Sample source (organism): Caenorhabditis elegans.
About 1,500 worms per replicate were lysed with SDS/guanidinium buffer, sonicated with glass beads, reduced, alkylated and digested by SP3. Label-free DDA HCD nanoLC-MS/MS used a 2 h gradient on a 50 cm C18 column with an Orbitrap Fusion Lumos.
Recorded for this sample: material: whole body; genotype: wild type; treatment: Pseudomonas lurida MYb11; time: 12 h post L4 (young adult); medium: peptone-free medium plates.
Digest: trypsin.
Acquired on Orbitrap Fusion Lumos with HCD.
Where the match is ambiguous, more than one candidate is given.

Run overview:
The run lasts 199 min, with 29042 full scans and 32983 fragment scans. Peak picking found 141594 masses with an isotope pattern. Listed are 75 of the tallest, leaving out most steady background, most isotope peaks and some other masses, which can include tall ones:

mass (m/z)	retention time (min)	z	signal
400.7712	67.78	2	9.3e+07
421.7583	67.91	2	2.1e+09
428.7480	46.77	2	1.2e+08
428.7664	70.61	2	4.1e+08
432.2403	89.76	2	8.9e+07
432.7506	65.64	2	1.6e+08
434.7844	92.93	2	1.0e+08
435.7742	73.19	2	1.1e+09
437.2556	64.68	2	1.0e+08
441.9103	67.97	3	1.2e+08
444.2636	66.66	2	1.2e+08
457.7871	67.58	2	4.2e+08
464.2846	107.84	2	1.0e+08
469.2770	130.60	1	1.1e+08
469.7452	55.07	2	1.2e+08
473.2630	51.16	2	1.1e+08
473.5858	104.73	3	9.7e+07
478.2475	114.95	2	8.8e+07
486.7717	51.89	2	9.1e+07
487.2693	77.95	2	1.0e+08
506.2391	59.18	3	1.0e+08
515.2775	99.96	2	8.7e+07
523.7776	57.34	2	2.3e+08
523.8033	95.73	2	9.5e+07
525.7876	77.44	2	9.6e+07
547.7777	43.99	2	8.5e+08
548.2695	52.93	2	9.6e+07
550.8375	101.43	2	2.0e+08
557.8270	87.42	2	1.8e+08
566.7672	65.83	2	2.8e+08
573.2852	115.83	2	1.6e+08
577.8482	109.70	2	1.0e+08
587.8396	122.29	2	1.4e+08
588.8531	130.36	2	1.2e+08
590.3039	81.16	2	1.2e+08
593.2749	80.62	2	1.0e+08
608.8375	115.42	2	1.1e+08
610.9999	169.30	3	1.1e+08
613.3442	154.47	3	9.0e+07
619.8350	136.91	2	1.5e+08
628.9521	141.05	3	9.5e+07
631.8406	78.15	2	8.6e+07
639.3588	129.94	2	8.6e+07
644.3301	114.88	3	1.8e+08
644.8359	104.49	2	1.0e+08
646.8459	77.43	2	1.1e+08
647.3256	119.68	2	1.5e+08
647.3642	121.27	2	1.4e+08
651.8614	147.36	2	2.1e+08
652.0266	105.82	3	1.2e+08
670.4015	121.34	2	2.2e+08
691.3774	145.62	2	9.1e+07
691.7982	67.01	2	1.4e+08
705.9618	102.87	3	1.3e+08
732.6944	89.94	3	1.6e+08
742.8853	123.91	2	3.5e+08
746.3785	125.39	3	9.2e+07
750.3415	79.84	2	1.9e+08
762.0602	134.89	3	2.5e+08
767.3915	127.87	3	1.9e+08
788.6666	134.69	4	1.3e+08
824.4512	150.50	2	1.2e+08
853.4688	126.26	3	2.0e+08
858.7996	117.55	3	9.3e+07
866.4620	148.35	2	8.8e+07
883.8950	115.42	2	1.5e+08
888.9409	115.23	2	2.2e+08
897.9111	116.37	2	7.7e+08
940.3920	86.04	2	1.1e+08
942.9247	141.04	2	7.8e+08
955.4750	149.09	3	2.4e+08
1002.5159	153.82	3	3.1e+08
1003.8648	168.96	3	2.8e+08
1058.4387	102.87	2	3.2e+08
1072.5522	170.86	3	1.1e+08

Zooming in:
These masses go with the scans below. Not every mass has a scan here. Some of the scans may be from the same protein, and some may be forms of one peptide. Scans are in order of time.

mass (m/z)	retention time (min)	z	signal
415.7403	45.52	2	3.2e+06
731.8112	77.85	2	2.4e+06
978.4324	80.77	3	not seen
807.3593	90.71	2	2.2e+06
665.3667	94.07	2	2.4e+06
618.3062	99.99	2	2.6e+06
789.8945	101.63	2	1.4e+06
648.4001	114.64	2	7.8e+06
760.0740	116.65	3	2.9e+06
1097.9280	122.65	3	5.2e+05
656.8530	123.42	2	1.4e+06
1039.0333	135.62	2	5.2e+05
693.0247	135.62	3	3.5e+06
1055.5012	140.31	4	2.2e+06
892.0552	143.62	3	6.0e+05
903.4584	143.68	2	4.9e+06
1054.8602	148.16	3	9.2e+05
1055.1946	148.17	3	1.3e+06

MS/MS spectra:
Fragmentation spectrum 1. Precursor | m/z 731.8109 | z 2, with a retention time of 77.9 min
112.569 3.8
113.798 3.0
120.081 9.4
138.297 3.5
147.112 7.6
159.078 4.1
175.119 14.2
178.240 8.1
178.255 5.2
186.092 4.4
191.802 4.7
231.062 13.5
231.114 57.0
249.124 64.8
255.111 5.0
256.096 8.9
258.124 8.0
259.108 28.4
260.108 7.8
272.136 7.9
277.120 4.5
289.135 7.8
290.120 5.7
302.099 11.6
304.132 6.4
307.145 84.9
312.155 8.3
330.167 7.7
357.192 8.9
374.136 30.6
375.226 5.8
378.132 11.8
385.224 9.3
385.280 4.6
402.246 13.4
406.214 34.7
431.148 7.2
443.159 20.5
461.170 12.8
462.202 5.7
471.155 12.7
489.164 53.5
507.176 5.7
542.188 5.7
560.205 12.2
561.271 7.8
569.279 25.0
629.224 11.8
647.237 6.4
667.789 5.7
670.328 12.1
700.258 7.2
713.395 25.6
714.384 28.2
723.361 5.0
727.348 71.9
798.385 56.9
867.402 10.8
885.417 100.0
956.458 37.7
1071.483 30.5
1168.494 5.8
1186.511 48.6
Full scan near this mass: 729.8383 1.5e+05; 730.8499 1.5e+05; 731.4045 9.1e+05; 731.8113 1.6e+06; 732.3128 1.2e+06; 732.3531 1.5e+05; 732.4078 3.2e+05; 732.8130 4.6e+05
Ranked matches:
* EFDDASAGTYVC[+57.0215]K | confident
Peak assignments:
147.112,y1 +K
307.145,y2 +C[+57.0215]
406.214,y3 +V
569.279,y4 +Y
670.328,y5 +T
727.348,y6 +G
798.385,y7 +A
885.417,y8 +S
956.458,y9 +A
1071.483,y10 +D
1186.511,y11 +D
277.120,b2 +EF
507.176,b4 +DD
289.135,y2-H2O
290.120,y2-NH3
867.402,y8-H2O
1168.494,y11-H2O
259.108,b2-H2O
374.136,b3-H2O
489.164,b4-H2O
560.205,b5-H2O
647.237,b6-H2O
249.124,a2
159.078,int. AS
231.062,int. DD
260.108,int. VC[+57.0215]
302.099,int. DDA
378.132,int. FDD
120.081,imm F

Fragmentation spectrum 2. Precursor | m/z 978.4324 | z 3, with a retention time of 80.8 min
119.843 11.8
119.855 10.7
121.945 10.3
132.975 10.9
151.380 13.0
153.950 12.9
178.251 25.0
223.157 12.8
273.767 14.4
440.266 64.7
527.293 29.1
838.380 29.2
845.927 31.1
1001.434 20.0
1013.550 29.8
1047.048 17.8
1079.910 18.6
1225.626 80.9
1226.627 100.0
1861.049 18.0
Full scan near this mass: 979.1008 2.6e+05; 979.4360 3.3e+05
Ranked matches:
* SQLHDAGEYEC[+57.0215]TSTEPDGSTQLSPPAR | possible
Peak assignments:
440.266,y4
527.293,y5 +S
1013.550,y10
1225.626,y12 +PD
838.380,b8
1001.434,b9 +Y
1226.627,y12 isotope

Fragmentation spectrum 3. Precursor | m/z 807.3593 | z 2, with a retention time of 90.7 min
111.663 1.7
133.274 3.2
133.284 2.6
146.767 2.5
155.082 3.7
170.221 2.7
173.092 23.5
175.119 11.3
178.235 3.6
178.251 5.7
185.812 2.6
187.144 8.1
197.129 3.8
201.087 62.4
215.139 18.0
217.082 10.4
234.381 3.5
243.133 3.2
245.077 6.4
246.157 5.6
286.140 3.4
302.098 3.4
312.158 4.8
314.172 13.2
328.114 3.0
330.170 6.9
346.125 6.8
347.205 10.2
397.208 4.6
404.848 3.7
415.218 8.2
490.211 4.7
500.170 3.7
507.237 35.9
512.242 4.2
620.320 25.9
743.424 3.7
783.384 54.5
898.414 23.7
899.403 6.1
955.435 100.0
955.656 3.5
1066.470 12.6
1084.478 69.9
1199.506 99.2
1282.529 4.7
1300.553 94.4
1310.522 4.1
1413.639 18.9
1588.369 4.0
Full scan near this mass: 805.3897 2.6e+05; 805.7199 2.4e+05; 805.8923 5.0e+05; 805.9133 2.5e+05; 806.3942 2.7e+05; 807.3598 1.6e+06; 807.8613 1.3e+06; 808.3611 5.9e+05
Ranked matches:
* AELTDEGDYIC[+57.0215]TAR | confident
Peak assignments:
175.119,y1 +R
246.157,y2 +A
347.205,y3 +T
507.237,y4 +C[+57.0215]
620.320,y5 +I
783.384,y6 +Y
898.414,y7 +D
955.435,y8 +G
1084.478,y9 +E
1199.506,y10 +D
1300.553,y11 +T
1413.639,y12 +L
201.087,b2 +AE
314.172,b3 +L
415.218,b4 +T
490.211,y4-NH3
1066.470,y9-H2O
397.208,b4-H2O
512.242,b5-H2O
173.092,a2
187.144,int. LT-CO
197.129,int. LT-H2O
215.139,int. LT
217.082,int. TD
243.133,int. EL
245.077,int. DE
302.098,int. DEG
328.114,int. TDE-H2O
346.125,int. TDE

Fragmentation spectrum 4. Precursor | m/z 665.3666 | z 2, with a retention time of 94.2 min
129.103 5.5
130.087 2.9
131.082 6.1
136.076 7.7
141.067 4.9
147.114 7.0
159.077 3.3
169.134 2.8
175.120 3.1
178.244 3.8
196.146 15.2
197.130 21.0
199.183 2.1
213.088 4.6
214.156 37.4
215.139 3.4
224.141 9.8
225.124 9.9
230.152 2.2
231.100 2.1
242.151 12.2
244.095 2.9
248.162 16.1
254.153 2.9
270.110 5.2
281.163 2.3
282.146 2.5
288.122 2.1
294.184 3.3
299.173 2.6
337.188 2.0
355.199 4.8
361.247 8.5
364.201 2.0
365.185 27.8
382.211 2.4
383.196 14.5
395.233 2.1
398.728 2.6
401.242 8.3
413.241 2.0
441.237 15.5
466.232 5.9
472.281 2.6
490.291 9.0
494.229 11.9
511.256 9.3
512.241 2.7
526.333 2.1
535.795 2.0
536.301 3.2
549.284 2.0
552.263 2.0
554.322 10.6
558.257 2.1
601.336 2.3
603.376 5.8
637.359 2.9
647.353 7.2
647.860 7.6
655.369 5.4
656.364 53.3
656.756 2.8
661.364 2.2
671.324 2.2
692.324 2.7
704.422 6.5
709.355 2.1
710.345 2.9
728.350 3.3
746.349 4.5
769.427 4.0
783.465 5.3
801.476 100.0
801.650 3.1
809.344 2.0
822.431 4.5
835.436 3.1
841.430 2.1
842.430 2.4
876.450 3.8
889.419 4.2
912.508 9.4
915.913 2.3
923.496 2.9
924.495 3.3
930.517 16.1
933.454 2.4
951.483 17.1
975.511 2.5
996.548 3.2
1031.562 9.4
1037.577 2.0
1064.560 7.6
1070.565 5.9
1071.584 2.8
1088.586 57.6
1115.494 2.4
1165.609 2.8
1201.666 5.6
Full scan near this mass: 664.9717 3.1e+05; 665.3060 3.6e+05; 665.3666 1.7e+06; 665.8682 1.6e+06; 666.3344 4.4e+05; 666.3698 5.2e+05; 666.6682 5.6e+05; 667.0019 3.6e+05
Ranked matches:
* QLGTEPTLEITK | confident
Peak assignments:
147.114,y1 +K
248.162,y2 +T
361.247,y3 +I
490.291,y4 +E
603.376,y5 +L
704.422,y6 +T
801.476,y7 +P
401.242,y7++
930.517,y8 +E
1031.562,y9 +T
1088.586,y10 +G
1201.666,y11 +L
601.336,y11++
242.151,b2 +QL
299.173,b3 +G
129.103,y1-H2O
130.087,y1-NH3
230.152,y2-H2O
472.281,y4-H2O
783.465,y7-H2O
912.508,y8-H2O
535.795,y10-H2O++
224.141,b2-H2O
225.124,b2-NH3
281.163,b3-H2O
282.146,b3-NH3
382.211,b4-H2O
383.196,b4-NH3
511.256,b5-H2O
512.241,b5-NH3
709.355,b7-H2O
710.345,b7-NH3
822.431,b8-H2O
951.483,b9-H2O
1064.560,b10-H2O
1165.609,b11-H2O
214.156,a2
656.364,prec-H2O++
131.082,int. GT-CO
141.067,int. GT-H2O
159.077,int. GT
197.130,int. TL-H2O
213.088,int. TE-H2O
215.139,int. TL
231.100,int. TE
270.110,int. GTE-H2O
288.122,int. GTE
441.237,int. EPTL
554.322,int. PTLEI
655.369,int. PTLEIT

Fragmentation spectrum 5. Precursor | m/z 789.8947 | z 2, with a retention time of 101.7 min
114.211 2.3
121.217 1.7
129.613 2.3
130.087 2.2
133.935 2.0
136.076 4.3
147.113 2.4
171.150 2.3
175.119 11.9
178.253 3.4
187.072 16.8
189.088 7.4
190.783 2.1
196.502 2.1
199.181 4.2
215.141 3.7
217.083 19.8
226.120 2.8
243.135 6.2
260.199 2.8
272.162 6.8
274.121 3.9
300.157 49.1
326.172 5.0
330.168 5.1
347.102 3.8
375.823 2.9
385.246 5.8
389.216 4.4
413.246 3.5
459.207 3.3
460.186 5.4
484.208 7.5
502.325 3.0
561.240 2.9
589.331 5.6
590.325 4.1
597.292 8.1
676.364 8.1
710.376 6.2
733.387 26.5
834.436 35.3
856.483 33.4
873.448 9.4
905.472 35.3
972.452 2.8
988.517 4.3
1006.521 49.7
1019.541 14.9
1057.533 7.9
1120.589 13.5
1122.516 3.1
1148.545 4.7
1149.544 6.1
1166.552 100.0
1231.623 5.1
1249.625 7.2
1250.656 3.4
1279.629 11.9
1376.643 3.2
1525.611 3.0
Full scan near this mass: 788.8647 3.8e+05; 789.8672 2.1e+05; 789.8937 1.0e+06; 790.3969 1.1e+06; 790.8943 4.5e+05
Ranked matches:
* GELIC[+57.0215]TATGSSLVDR | confident
Peak assignments:
175.119,y1 +R
389.216,y3 +VD
589.331,y5 +SL
676.364,y6 +S
733.387,y7 +G
834.436,y8 +T
905.472,y9 +A
1006.521,y10 +T
1166.552,y11 +C[+57.0215]
1279.629,y12 +I
187.072,b2 +GE
300.157,b3 +L
988.517,y10-H2O
1148.545,y11-H2O
972.452,b10-H2O
272.162,a3
215.141,int. EL-CO
243.135,int. EL
274.121,int. IC[+57.0215]
1149.544,y11-H2O isotope

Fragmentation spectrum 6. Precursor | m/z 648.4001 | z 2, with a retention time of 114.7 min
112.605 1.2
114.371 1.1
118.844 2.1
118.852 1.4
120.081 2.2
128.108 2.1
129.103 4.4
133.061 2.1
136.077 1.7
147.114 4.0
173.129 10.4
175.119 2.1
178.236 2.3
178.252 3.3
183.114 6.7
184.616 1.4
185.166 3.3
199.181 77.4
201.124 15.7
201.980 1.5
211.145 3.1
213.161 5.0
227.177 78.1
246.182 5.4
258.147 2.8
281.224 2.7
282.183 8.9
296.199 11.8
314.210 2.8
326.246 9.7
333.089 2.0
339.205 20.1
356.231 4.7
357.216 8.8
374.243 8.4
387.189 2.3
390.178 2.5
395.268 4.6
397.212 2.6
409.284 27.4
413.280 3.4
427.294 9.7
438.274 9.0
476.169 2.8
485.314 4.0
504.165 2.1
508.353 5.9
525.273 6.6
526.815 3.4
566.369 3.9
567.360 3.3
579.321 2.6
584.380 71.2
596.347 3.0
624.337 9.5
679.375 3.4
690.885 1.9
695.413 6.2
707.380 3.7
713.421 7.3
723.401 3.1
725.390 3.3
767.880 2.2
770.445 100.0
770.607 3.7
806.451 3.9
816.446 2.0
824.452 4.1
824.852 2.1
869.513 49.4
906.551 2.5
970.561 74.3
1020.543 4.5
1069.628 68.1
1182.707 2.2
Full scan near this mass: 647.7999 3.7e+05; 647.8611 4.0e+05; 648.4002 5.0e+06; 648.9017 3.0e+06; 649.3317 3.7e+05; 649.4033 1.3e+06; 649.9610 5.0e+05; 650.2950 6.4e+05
Ranked matches:
* LIVTVGEPLQVK | confident
Peak assignments:
147.114,y1 +K
246.182,y2 +V
374.243,y3 +Q
584.380,y5 +PL
713.421,y6 +E
357.216,y6++
770.445,y7 +G
869.513,y8 +V
970.561,y9 +T
1069.628,y10 +V
1182.707,y11 +I
227.177,b2 +LI
326.246,b3 +V
427.294,b4 +T
129.103,y1-H2O
356.231,y3-H2O
695.413,y6-H2O
409.284,b4-H2O
508.353,b5-H2O
199.181,a2
173.129,int. VT-CO
183.114,int. VT-H2O
185.166,int. IV-CO
201.124,int. VT
211.145,int. PL
213.161,int. IV
258.147,int. TVG
296.199,int. IVT-H2O
314.210,int. IVT
339.205,int. PLQ
387.189,int. TVGE
397.212,int. GEPL
413.280,int. IVTV
438.274,int. PLQV

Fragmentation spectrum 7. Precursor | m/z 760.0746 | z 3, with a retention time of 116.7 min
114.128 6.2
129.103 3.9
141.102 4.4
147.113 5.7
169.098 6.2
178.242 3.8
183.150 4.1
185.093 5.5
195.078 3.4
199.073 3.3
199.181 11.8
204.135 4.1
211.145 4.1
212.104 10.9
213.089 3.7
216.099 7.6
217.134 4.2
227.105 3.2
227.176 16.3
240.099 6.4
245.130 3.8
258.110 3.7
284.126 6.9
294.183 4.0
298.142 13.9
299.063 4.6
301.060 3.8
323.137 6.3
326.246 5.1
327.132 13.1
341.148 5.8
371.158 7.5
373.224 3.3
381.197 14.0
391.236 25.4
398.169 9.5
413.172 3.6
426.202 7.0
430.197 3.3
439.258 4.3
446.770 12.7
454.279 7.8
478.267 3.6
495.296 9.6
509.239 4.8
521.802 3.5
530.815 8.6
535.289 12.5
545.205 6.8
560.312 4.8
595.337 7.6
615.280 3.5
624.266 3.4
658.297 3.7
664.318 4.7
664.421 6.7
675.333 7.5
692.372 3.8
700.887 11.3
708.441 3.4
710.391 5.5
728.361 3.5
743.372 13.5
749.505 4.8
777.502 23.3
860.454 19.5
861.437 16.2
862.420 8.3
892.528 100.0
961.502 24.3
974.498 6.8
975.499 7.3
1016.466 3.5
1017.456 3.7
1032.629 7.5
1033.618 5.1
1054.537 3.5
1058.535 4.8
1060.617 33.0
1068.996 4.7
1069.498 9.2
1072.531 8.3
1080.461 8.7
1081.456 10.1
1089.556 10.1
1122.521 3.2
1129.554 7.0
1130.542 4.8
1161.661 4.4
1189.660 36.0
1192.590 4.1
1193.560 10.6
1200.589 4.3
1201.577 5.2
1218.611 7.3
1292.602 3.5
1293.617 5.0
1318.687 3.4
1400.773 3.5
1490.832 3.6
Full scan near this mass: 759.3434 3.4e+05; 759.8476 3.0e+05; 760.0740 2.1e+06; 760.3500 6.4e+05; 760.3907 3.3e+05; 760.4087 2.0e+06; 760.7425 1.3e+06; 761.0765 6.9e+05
Ranked matches:
* SPIRPIIDPAEQTVPEGSPFK | confident
Peak assignments:
147.113,y1 +K
294.183,y2 +F
391.236,y3 +P
478.267,y4 +S
535.289,y5 +G
381.197,y7++ +PE
860.454,y8 +V
961.502,y9 +T
1089.556,y10 +Q
1218.611,y11 +E
185.093,b2 +SP
454.279,b4 +IR
664.421,b6 +PI
777.502,b7 +I
892.528,b8 +D
446.770,b8++
495.296,b9++ +P
1060.617,b10 +A
530.815,b10++
1189.660,b11 +E
595.337,b11++
129.103,y1-H2O
373.224,y3-H2O
743.372,y7-H2O
1072.531,y10-NH3
1200.589,y11-H2O
1201.577,y11-NH3
521.802,b10-H2O++
1400.773,b13-H2O
700.887,b13-H2O++
749.505,a7
1032.629,a10
1161.661,a11
141.102,int. PA-CO
169.098,int. PA
183.150,int. PI-CO
199.181,int. II-CO
211.145,int. PI
213.089,int. DP
217.134,int. PF-CO
227.105,int. PE
227.176,int. II
240.099,int. EQ-H2O
245.130,int. PF
258.110,int. EQ
284.126,int. DPA
298.142,int. PAE
371.158,int. PEGS
413.172,int. DPAE
426.202,int. PAEQ
430.197,int. AEQT
439.258,int. PIID
615.280,int. PEGSPF

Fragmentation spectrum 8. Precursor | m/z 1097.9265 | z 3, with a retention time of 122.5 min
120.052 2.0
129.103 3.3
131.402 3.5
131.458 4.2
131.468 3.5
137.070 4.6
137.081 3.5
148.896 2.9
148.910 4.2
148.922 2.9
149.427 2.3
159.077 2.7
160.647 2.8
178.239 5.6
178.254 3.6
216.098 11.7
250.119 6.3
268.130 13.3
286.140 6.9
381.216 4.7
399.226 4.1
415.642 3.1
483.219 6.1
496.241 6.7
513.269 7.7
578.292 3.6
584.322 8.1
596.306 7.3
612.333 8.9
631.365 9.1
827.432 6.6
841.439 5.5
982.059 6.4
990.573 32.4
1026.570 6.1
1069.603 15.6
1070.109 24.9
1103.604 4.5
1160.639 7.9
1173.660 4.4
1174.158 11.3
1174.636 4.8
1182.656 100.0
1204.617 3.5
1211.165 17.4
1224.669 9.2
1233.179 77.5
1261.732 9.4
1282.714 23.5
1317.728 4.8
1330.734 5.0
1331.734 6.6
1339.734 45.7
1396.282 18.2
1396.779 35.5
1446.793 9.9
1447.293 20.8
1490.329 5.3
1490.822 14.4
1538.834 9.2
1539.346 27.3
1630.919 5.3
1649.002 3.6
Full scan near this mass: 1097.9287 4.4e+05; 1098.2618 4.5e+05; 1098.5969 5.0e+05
Ranked matches:
* TNPSTLNVTPEGTPPRPVATPPLLSVAPGSPAR | probable
Peak assignments:
584.322,y6
841.439,y9 +SVA
1261.732,y13
631.365,y13++
990.573,y20++
1069.603,y22++ +GT
1182.656,y24++ +PE
1233.179,y25++ +T
1282.714,y26++ +V
1339.734,y27++ +N
1396.282,y28++ +L
1446.793,y29++ +T
1490.329,y30++ +S
1538.834,y31++ +P
216.098,b2 +TN
827.432,b8
982.059,y20-NH3++
1173.660,y24-H2O++
1174.158,y24-NH3++
1224.669,y25-NH3++
1330.734,y27-H2O++
483.219,b5-H2O
596.306,b6-H2O
1160.639,b23-H2O++
159.077,int. GT
268.130,int. PST-H2O
286.140,int. PST
399.226,int. PSTL
513.269,int. PSTLN
612.333,int. PSTLNV
1070.109,y22++ isotope
1396.779,y28++ isotope
1447.293,y29++ isotope
1490.822,y30++ isotope
1539.346,y31++ isotope

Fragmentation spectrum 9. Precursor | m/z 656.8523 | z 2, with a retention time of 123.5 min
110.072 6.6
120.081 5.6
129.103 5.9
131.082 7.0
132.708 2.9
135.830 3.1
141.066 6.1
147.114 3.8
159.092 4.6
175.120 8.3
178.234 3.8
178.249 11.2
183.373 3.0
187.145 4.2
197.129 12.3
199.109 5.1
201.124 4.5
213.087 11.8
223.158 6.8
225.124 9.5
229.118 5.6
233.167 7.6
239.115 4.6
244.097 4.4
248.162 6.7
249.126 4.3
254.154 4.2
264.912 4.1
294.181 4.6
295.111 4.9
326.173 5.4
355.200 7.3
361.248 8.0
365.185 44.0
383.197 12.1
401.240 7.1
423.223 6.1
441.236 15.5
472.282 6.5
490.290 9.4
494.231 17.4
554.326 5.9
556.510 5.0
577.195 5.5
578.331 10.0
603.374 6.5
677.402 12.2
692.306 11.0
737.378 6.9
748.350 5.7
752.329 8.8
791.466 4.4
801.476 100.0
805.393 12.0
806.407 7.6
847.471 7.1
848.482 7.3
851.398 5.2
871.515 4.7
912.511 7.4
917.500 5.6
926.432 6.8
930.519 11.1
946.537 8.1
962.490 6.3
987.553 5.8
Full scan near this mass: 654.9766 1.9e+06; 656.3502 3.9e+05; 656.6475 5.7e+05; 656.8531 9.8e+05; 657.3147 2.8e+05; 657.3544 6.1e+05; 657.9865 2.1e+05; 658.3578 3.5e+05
Compared with scan 4, this peptide measures about 17.03 Da lighter. Recurring here: scan 4's y1, y2, y3, y4, y5, y7, y7++ and y8. Shifted by that mass: scan 4's b2 to 225.124.
Ranked matches:
* [-17.0265]-QLGTEPTLEITK | confident
Peak assignments:
147.114,y1 +K
248.162,y2 +T
361.248,y3 +I
490.290,y4 +E
603.374,y5 +L
801.476,y7 +PT
401.240,y7++
930.519,y8 +E
225.124,b2 +[-17.0265]-QL
383.197,b4 +GT
129.103,y1-H2O
472.282,y4-H2O
912.511,y8-H2O
365.185,b4-H2O
494.231,b5-H2O
197.129,a2
254.154,a3
355.200,a4
199.109,int. PT
441.236,int. EPTL

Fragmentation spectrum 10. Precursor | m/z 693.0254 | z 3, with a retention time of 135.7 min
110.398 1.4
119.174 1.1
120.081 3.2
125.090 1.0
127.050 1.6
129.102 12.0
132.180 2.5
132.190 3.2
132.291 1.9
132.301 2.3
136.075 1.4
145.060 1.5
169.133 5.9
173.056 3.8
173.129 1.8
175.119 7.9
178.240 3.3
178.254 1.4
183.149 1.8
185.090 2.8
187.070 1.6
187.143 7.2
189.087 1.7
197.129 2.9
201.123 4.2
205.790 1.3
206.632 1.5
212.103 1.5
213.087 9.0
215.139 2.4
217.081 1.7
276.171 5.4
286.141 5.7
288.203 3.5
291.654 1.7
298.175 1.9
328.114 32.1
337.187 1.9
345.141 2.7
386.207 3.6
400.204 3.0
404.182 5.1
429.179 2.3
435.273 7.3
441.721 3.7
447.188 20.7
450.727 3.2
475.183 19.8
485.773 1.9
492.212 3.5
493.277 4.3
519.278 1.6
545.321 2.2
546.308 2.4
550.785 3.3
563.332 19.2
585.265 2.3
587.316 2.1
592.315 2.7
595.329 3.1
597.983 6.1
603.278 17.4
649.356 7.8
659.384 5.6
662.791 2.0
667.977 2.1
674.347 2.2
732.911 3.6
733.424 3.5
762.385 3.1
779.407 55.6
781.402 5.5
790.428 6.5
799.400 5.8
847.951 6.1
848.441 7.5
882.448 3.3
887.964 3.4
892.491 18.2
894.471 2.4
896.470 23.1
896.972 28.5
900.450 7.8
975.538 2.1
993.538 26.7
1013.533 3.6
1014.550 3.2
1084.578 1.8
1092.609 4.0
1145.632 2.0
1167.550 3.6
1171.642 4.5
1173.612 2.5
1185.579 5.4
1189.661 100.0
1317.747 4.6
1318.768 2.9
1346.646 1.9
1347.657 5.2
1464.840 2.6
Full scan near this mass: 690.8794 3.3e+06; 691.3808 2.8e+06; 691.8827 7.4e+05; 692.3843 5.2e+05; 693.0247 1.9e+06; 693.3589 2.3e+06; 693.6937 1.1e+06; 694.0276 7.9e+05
Ranked matches:
* GDLPDDFKPVTISEQFIR | confident
Peak assignments:
175.119,y1 +R
288.203,y2 +I
435.273,y3 +F
563.332,y4 +Q
779.407,y6 +SE
892.491,y7 +I
993.538,y8 +T
1092.609,y9 +V
1189.661,y10 +P
595.329,y10++
1317.747,y11 +K
659.384,y11++
1464.840,y12 +F
732.911,y12++
790.428,y13++ +D
847.951,y14++ +D
896.470,y15++ +P
597.983,y15+++
173.056,b2 +GD
286.141,b3 +L
1185.579,b11
545.321,y4-H2O
546.308,y4-NH3
762.385,y6-NH3
975.538,y8-H2O
1171.642,y10-H2O
887.964,y15-NH3++
145.060,a2
169.133,int. PV-CO
173.129,int. VT-CO
185.090,int. PD-CO
187.143,int. TI-CO
189.087,int. SE-CO
197.129,int. PV
201.123,int. VT
213.087,int. PD
215.139,int. TI
217.081,int. SE
276.171,int. FK
298.175,int. PVT
328.114,int. PDD
345.141,int. SEQ
475.183,int. PDDF
492.212,int. SEQF
603.278,int. PDDFK
120.081,imm F
896.972,y15++ isotope

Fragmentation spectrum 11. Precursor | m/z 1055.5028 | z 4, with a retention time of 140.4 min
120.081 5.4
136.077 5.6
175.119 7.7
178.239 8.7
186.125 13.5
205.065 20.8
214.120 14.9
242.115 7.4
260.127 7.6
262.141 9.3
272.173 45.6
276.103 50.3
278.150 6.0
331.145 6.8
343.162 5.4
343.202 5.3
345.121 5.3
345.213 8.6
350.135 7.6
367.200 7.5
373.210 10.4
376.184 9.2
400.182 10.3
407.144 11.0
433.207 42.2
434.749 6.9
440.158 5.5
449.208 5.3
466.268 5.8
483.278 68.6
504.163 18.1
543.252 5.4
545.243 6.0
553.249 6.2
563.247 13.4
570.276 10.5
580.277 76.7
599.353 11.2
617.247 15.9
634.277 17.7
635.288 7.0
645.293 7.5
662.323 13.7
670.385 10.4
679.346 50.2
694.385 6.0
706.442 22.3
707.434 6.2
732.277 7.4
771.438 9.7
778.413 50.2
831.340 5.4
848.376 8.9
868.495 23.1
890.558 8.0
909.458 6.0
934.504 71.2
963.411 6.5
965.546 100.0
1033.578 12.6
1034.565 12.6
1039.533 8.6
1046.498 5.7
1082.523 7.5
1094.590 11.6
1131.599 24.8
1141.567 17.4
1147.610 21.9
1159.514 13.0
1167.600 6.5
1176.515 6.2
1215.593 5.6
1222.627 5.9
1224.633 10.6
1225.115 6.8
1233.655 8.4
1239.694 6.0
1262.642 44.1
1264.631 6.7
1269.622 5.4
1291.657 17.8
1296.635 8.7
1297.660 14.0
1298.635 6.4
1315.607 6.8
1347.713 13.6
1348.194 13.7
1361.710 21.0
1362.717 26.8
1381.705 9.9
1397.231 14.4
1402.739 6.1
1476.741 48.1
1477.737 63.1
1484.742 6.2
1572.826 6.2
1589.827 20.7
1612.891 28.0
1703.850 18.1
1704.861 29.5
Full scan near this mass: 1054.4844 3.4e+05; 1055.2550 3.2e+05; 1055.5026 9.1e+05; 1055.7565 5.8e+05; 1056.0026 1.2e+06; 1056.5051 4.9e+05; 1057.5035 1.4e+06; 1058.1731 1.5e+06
Ranked matches:
* NVGEYVC[+57.0215]SATNDFGTGVADPVRLEVTEDQ[+0.9840]EPPTAVVEPR | unlikely
Peak assignments:
175.119,y1 +R
272.173,y2 +P
599.353,y5 +VVE
670.385,y6 +A
771.438,y7 +T
868.495,y8 +P
434.749,y8++
965.546,y9 +P
483.278,y9++
1094.590,y10 +E
1131.599,y20++
1224.633,y22++ +AD
1381.705,y26++
214.120,b2 +NV
400.182,b4 +GE
563.247,b5 +Y
662.323,b6 +V
545.243,b5-H2O
645.293,b6-NH3
186.125,a2
242.115,int. SAT-H2O
260.127,int. SAT
343.162,int. GVAD
350.135,int. GEY
367.200,int. PPTA
449.208,int. VGEY
466.268,int. PPTAV
120.081,imm F
136.077,imm Y

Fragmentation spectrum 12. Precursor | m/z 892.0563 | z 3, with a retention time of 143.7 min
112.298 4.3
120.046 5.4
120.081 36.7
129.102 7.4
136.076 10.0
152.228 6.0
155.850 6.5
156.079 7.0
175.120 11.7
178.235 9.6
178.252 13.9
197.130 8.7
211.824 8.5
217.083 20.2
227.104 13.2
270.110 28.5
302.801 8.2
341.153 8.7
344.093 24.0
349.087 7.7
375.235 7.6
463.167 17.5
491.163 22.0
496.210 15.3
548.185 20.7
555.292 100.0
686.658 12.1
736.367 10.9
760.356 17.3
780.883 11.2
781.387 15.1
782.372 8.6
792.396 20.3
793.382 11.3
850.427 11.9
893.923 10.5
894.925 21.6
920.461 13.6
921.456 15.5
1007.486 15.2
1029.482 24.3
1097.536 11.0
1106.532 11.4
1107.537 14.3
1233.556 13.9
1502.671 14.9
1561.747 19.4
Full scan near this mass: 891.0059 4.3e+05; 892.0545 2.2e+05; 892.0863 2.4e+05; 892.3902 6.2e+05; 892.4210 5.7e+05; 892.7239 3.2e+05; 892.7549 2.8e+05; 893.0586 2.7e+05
Ranked matches:
* C[+39.9949]EAFGAPGDPEPEVEWLHDPGPER | possible
Peak assignments:
175.120,y1 +R
555.292,y5
920.461,y8 +LHD
780.883,y13++
893.923,y15++ +PE
344.093,b3 +C[+39.9949]EA
491.163,b4 +F
548.185,b5 +G
463.167,a4
270.110,int. PGD
496.210,int. PGDPE
120.081,imm F
781.387,y13++ isotope

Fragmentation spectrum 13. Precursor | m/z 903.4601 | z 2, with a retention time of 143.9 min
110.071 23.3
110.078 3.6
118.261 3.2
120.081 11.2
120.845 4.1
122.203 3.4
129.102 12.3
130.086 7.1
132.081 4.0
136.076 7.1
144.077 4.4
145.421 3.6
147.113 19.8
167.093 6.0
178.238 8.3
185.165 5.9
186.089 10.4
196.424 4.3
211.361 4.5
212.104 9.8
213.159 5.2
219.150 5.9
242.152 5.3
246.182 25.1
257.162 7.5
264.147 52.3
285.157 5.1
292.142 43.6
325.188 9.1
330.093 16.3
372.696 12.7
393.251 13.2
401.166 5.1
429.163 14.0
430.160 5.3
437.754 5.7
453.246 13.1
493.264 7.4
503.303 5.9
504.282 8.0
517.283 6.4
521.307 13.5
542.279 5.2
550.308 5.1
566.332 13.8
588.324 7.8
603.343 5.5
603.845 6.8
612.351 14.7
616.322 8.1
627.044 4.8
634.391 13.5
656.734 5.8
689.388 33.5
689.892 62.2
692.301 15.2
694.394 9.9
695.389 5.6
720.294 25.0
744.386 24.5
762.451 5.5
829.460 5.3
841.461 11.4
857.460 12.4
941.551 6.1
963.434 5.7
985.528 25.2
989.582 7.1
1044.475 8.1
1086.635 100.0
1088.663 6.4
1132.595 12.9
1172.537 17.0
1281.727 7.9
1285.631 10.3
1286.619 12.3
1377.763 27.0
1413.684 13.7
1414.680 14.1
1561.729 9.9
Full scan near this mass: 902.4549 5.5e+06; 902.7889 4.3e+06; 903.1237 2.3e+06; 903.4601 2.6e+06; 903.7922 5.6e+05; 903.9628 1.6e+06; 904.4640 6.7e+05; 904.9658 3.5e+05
Ranked matches:
* C[+39.9949]WVPGHPNIQLQFVK | likely
Peak assignments:
147.113,y1 +K
246.182,y2 +V
393.251,y3 +F
521.307,y4 +Q
634.391,y5 +L
762.451,y6 +Q
989.582,y8 +NI
1086.635,y9 +P
612.351,y10++ +H
1377.763,y12 +PG
689.388,y12++
330.093,b2 +C[+39.9949]W
429.163,b3 +V
720.294,b6 +PGH
1044.475,b9 +PNI
1172.537,b10 +Q
1285.631,b11 +L
1413.684,b12 +Q
129.102,y1-H2O
130.086,y1-NH3
503.303,y4-H2O
504.282,y4-NH3
603.845,y10-NH3++
401.166,a3
692.301,a6
212.104,int. PN
242.152,int. IQ
292.142,int. PGH
325.188,int. PNI
453.246,int. PNIQ
517.283,int. QLQF
566.332,int. PNIQL
616.322,int. PGHPNI
694.394,int. PNIQLQ
110.071,imm H
120.081,imm F
1414.680,b12 isotope

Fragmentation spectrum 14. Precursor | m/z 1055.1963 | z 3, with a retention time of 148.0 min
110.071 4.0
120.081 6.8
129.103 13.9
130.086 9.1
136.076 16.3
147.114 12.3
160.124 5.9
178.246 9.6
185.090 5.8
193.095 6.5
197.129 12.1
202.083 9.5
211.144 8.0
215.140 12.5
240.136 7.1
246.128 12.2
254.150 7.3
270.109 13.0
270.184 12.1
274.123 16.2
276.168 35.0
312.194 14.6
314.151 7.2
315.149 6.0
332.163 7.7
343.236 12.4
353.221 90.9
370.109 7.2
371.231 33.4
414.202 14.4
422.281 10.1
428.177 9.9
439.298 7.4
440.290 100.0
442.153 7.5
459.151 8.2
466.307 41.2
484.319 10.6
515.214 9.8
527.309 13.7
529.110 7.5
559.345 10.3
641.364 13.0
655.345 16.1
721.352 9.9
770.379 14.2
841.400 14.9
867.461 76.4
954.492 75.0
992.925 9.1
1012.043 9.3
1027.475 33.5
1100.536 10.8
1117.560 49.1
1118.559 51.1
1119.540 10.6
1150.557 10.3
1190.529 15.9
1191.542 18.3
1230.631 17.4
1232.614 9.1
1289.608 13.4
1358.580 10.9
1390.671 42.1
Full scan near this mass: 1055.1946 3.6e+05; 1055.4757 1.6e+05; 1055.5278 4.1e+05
Ranked matches:
* GVLTIPSTQLQDAGEYVC[+57.0215]LYSPENSPPVK with an M+1 precursor | probable
Peak assignments:
147.114,y1 +K
343.236,y3 +PV
440.290,y4 +P
641.364,y6 +NS
867.461,y8 +PE
954.492,y9 +S
1117.560,y10 +Y
1230.631,y11 +L
1390.671,y12 +C[+57.0215]
270.184,b3 +GVL
371.231,b4 +T
484.319,b5 +I
130.086,y1-NH3
422.281,y4-H2O
1100.536,y10-NH3
353.221,b4-H2O
466.307,b5-H2O
129.103,a2
197.129,int. PV
202.083,int. NS
211.144,int. IP
215.140,int. LT
246.128,int. C[+57.0215]L-CO
274.123,int. C[+57.0215]L
312.194,int. TIP
414.202,int. PSTQ
428.177,int. SPEN
655.345,int. PSTQLQ
136.076,imm Y
1118.559,y10 isotope

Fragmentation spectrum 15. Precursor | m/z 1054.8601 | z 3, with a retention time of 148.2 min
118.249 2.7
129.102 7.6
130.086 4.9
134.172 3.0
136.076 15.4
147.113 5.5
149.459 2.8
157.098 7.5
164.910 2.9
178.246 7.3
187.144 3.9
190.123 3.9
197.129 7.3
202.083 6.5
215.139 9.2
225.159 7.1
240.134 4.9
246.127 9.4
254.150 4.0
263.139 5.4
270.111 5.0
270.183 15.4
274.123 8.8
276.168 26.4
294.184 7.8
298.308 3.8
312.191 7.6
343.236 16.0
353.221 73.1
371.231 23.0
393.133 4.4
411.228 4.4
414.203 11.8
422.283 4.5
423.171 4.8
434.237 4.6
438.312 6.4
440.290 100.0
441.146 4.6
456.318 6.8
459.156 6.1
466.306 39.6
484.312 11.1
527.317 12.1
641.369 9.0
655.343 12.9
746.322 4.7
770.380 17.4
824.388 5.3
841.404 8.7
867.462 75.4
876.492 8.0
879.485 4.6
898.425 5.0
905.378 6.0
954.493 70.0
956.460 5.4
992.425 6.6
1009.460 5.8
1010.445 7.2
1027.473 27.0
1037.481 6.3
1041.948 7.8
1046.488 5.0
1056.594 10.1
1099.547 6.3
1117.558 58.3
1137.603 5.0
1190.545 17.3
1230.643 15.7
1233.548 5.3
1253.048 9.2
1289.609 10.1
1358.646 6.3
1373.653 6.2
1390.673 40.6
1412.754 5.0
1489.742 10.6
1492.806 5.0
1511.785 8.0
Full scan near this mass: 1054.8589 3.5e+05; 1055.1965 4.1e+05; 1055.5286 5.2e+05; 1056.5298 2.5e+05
Ranked matches:
* GVLTIPSTQLQDAGEYVC[+57.0215]LYSPENSPPVK | confident
Peak assignments:
147.113,y1 +K
343.236,y3 +PV
440.290,y4 +P
527.317,y5 +S
641.369,y6 +N
867.462,y8 +PE
434.237,y8++
954.493,y9 +S
1117.558,y10 +Y
1230.643,y11 +L
1390.673,y12 +C[+57.0215]
1489.742,y13 +V
157.098,b2 +GV
270.183,b3 +L
371.231,b4 +T
484.312,b5 +I
130.086,y1-NH3
1099.547,y10-H2O
1373.653,y12-NH3
353.221,b4-H2O
466.306,b5-H2O
129.102,a2
456.318,a5
187.144,int. LT-CO
197.129,int. PV
202.083,int. NS
215.139,int. LT
246.127,int. C[+57.0215]L-CO
263.139,int. YV
274.123,int. C[+57.0215]L
294.184,int. PPV
312.191,int. TIP
414.203,int. PSTQ
423.171,int. YVC[+57.0215]
655.343,int. PSTQLQ
136.076,imm Y

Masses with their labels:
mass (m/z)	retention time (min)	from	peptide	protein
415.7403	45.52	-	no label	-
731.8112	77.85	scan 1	EFDDASAGTYVC[+57.0215]K	unc-52
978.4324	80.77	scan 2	SQLHDAGEYEC[+57.0215]TSTEPDGSTQLSPPAR (uncertain)	unc-52, if the peptide is right
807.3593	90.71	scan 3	AELTDEGDYIC[+57.0215]TAR	unc-52
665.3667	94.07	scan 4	QLGTEPTLEITK	unc-52
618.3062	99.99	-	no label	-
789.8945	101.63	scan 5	GELIC[+57.0215]TATGSSLVDR	unc-52
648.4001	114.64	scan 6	LIVTVGEPLQVK	unc-52
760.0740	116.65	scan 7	SPIRPIIDPAEQTVPEGSPFK	unc-52
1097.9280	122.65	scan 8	TNPSTLNVTPEGTPPRPVATPPLLSVAPGSPAR	unc-52
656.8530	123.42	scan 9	[-17.0265]-QLGTEPTLEITK	unc-52
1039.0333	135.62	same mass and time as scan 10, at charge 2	GDLPDDFKPVTISEQFIR	unc-52
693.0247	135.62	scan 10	GDLPDDFKPVTISEQFIR	unc-52
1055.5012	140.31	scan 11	NVGEYVC[+57.0215]SATNDFGTGVADPVRLEVTEDQ[+0.9840]EPPTAVVEPR (only a guess)	unc-52, if the peptide is right
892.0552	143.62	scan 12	C[+39.9949]EAFGAPGDPEPEVEWLHDPGPER (only a guess)	unc-52, if the peptide is right
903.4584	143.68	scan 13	C[+39.9949]WVPGHPNIQLQFVK (uncertain)	unc-52, if the peptide is right
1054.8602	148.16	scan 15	GVLTIPSTQLQDAGEYVC[+57.0215]LYSPENSPPVK	unc-52
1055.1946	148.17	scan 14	GVLTIPSTQLQDAGEYVC[+57.0215]LYSPENSPPVK with an M+1 precursor	unc-52

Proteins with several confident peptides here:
- Scans 1, 3, 4, 5, 6, 7, 8, 9, 10, 14 and 15: 9 peptides of Basement membrane proteoglycan (unc-52, Q06561). These scans cover residues 1595-1615, 1653-1666, 1750-1811, 1986-1997, 2022-2039, 2095-2109, 2219-2230 and 2318-2330 of its 3375 residues. Scans 2, 11, 12 and 13 may belong here too.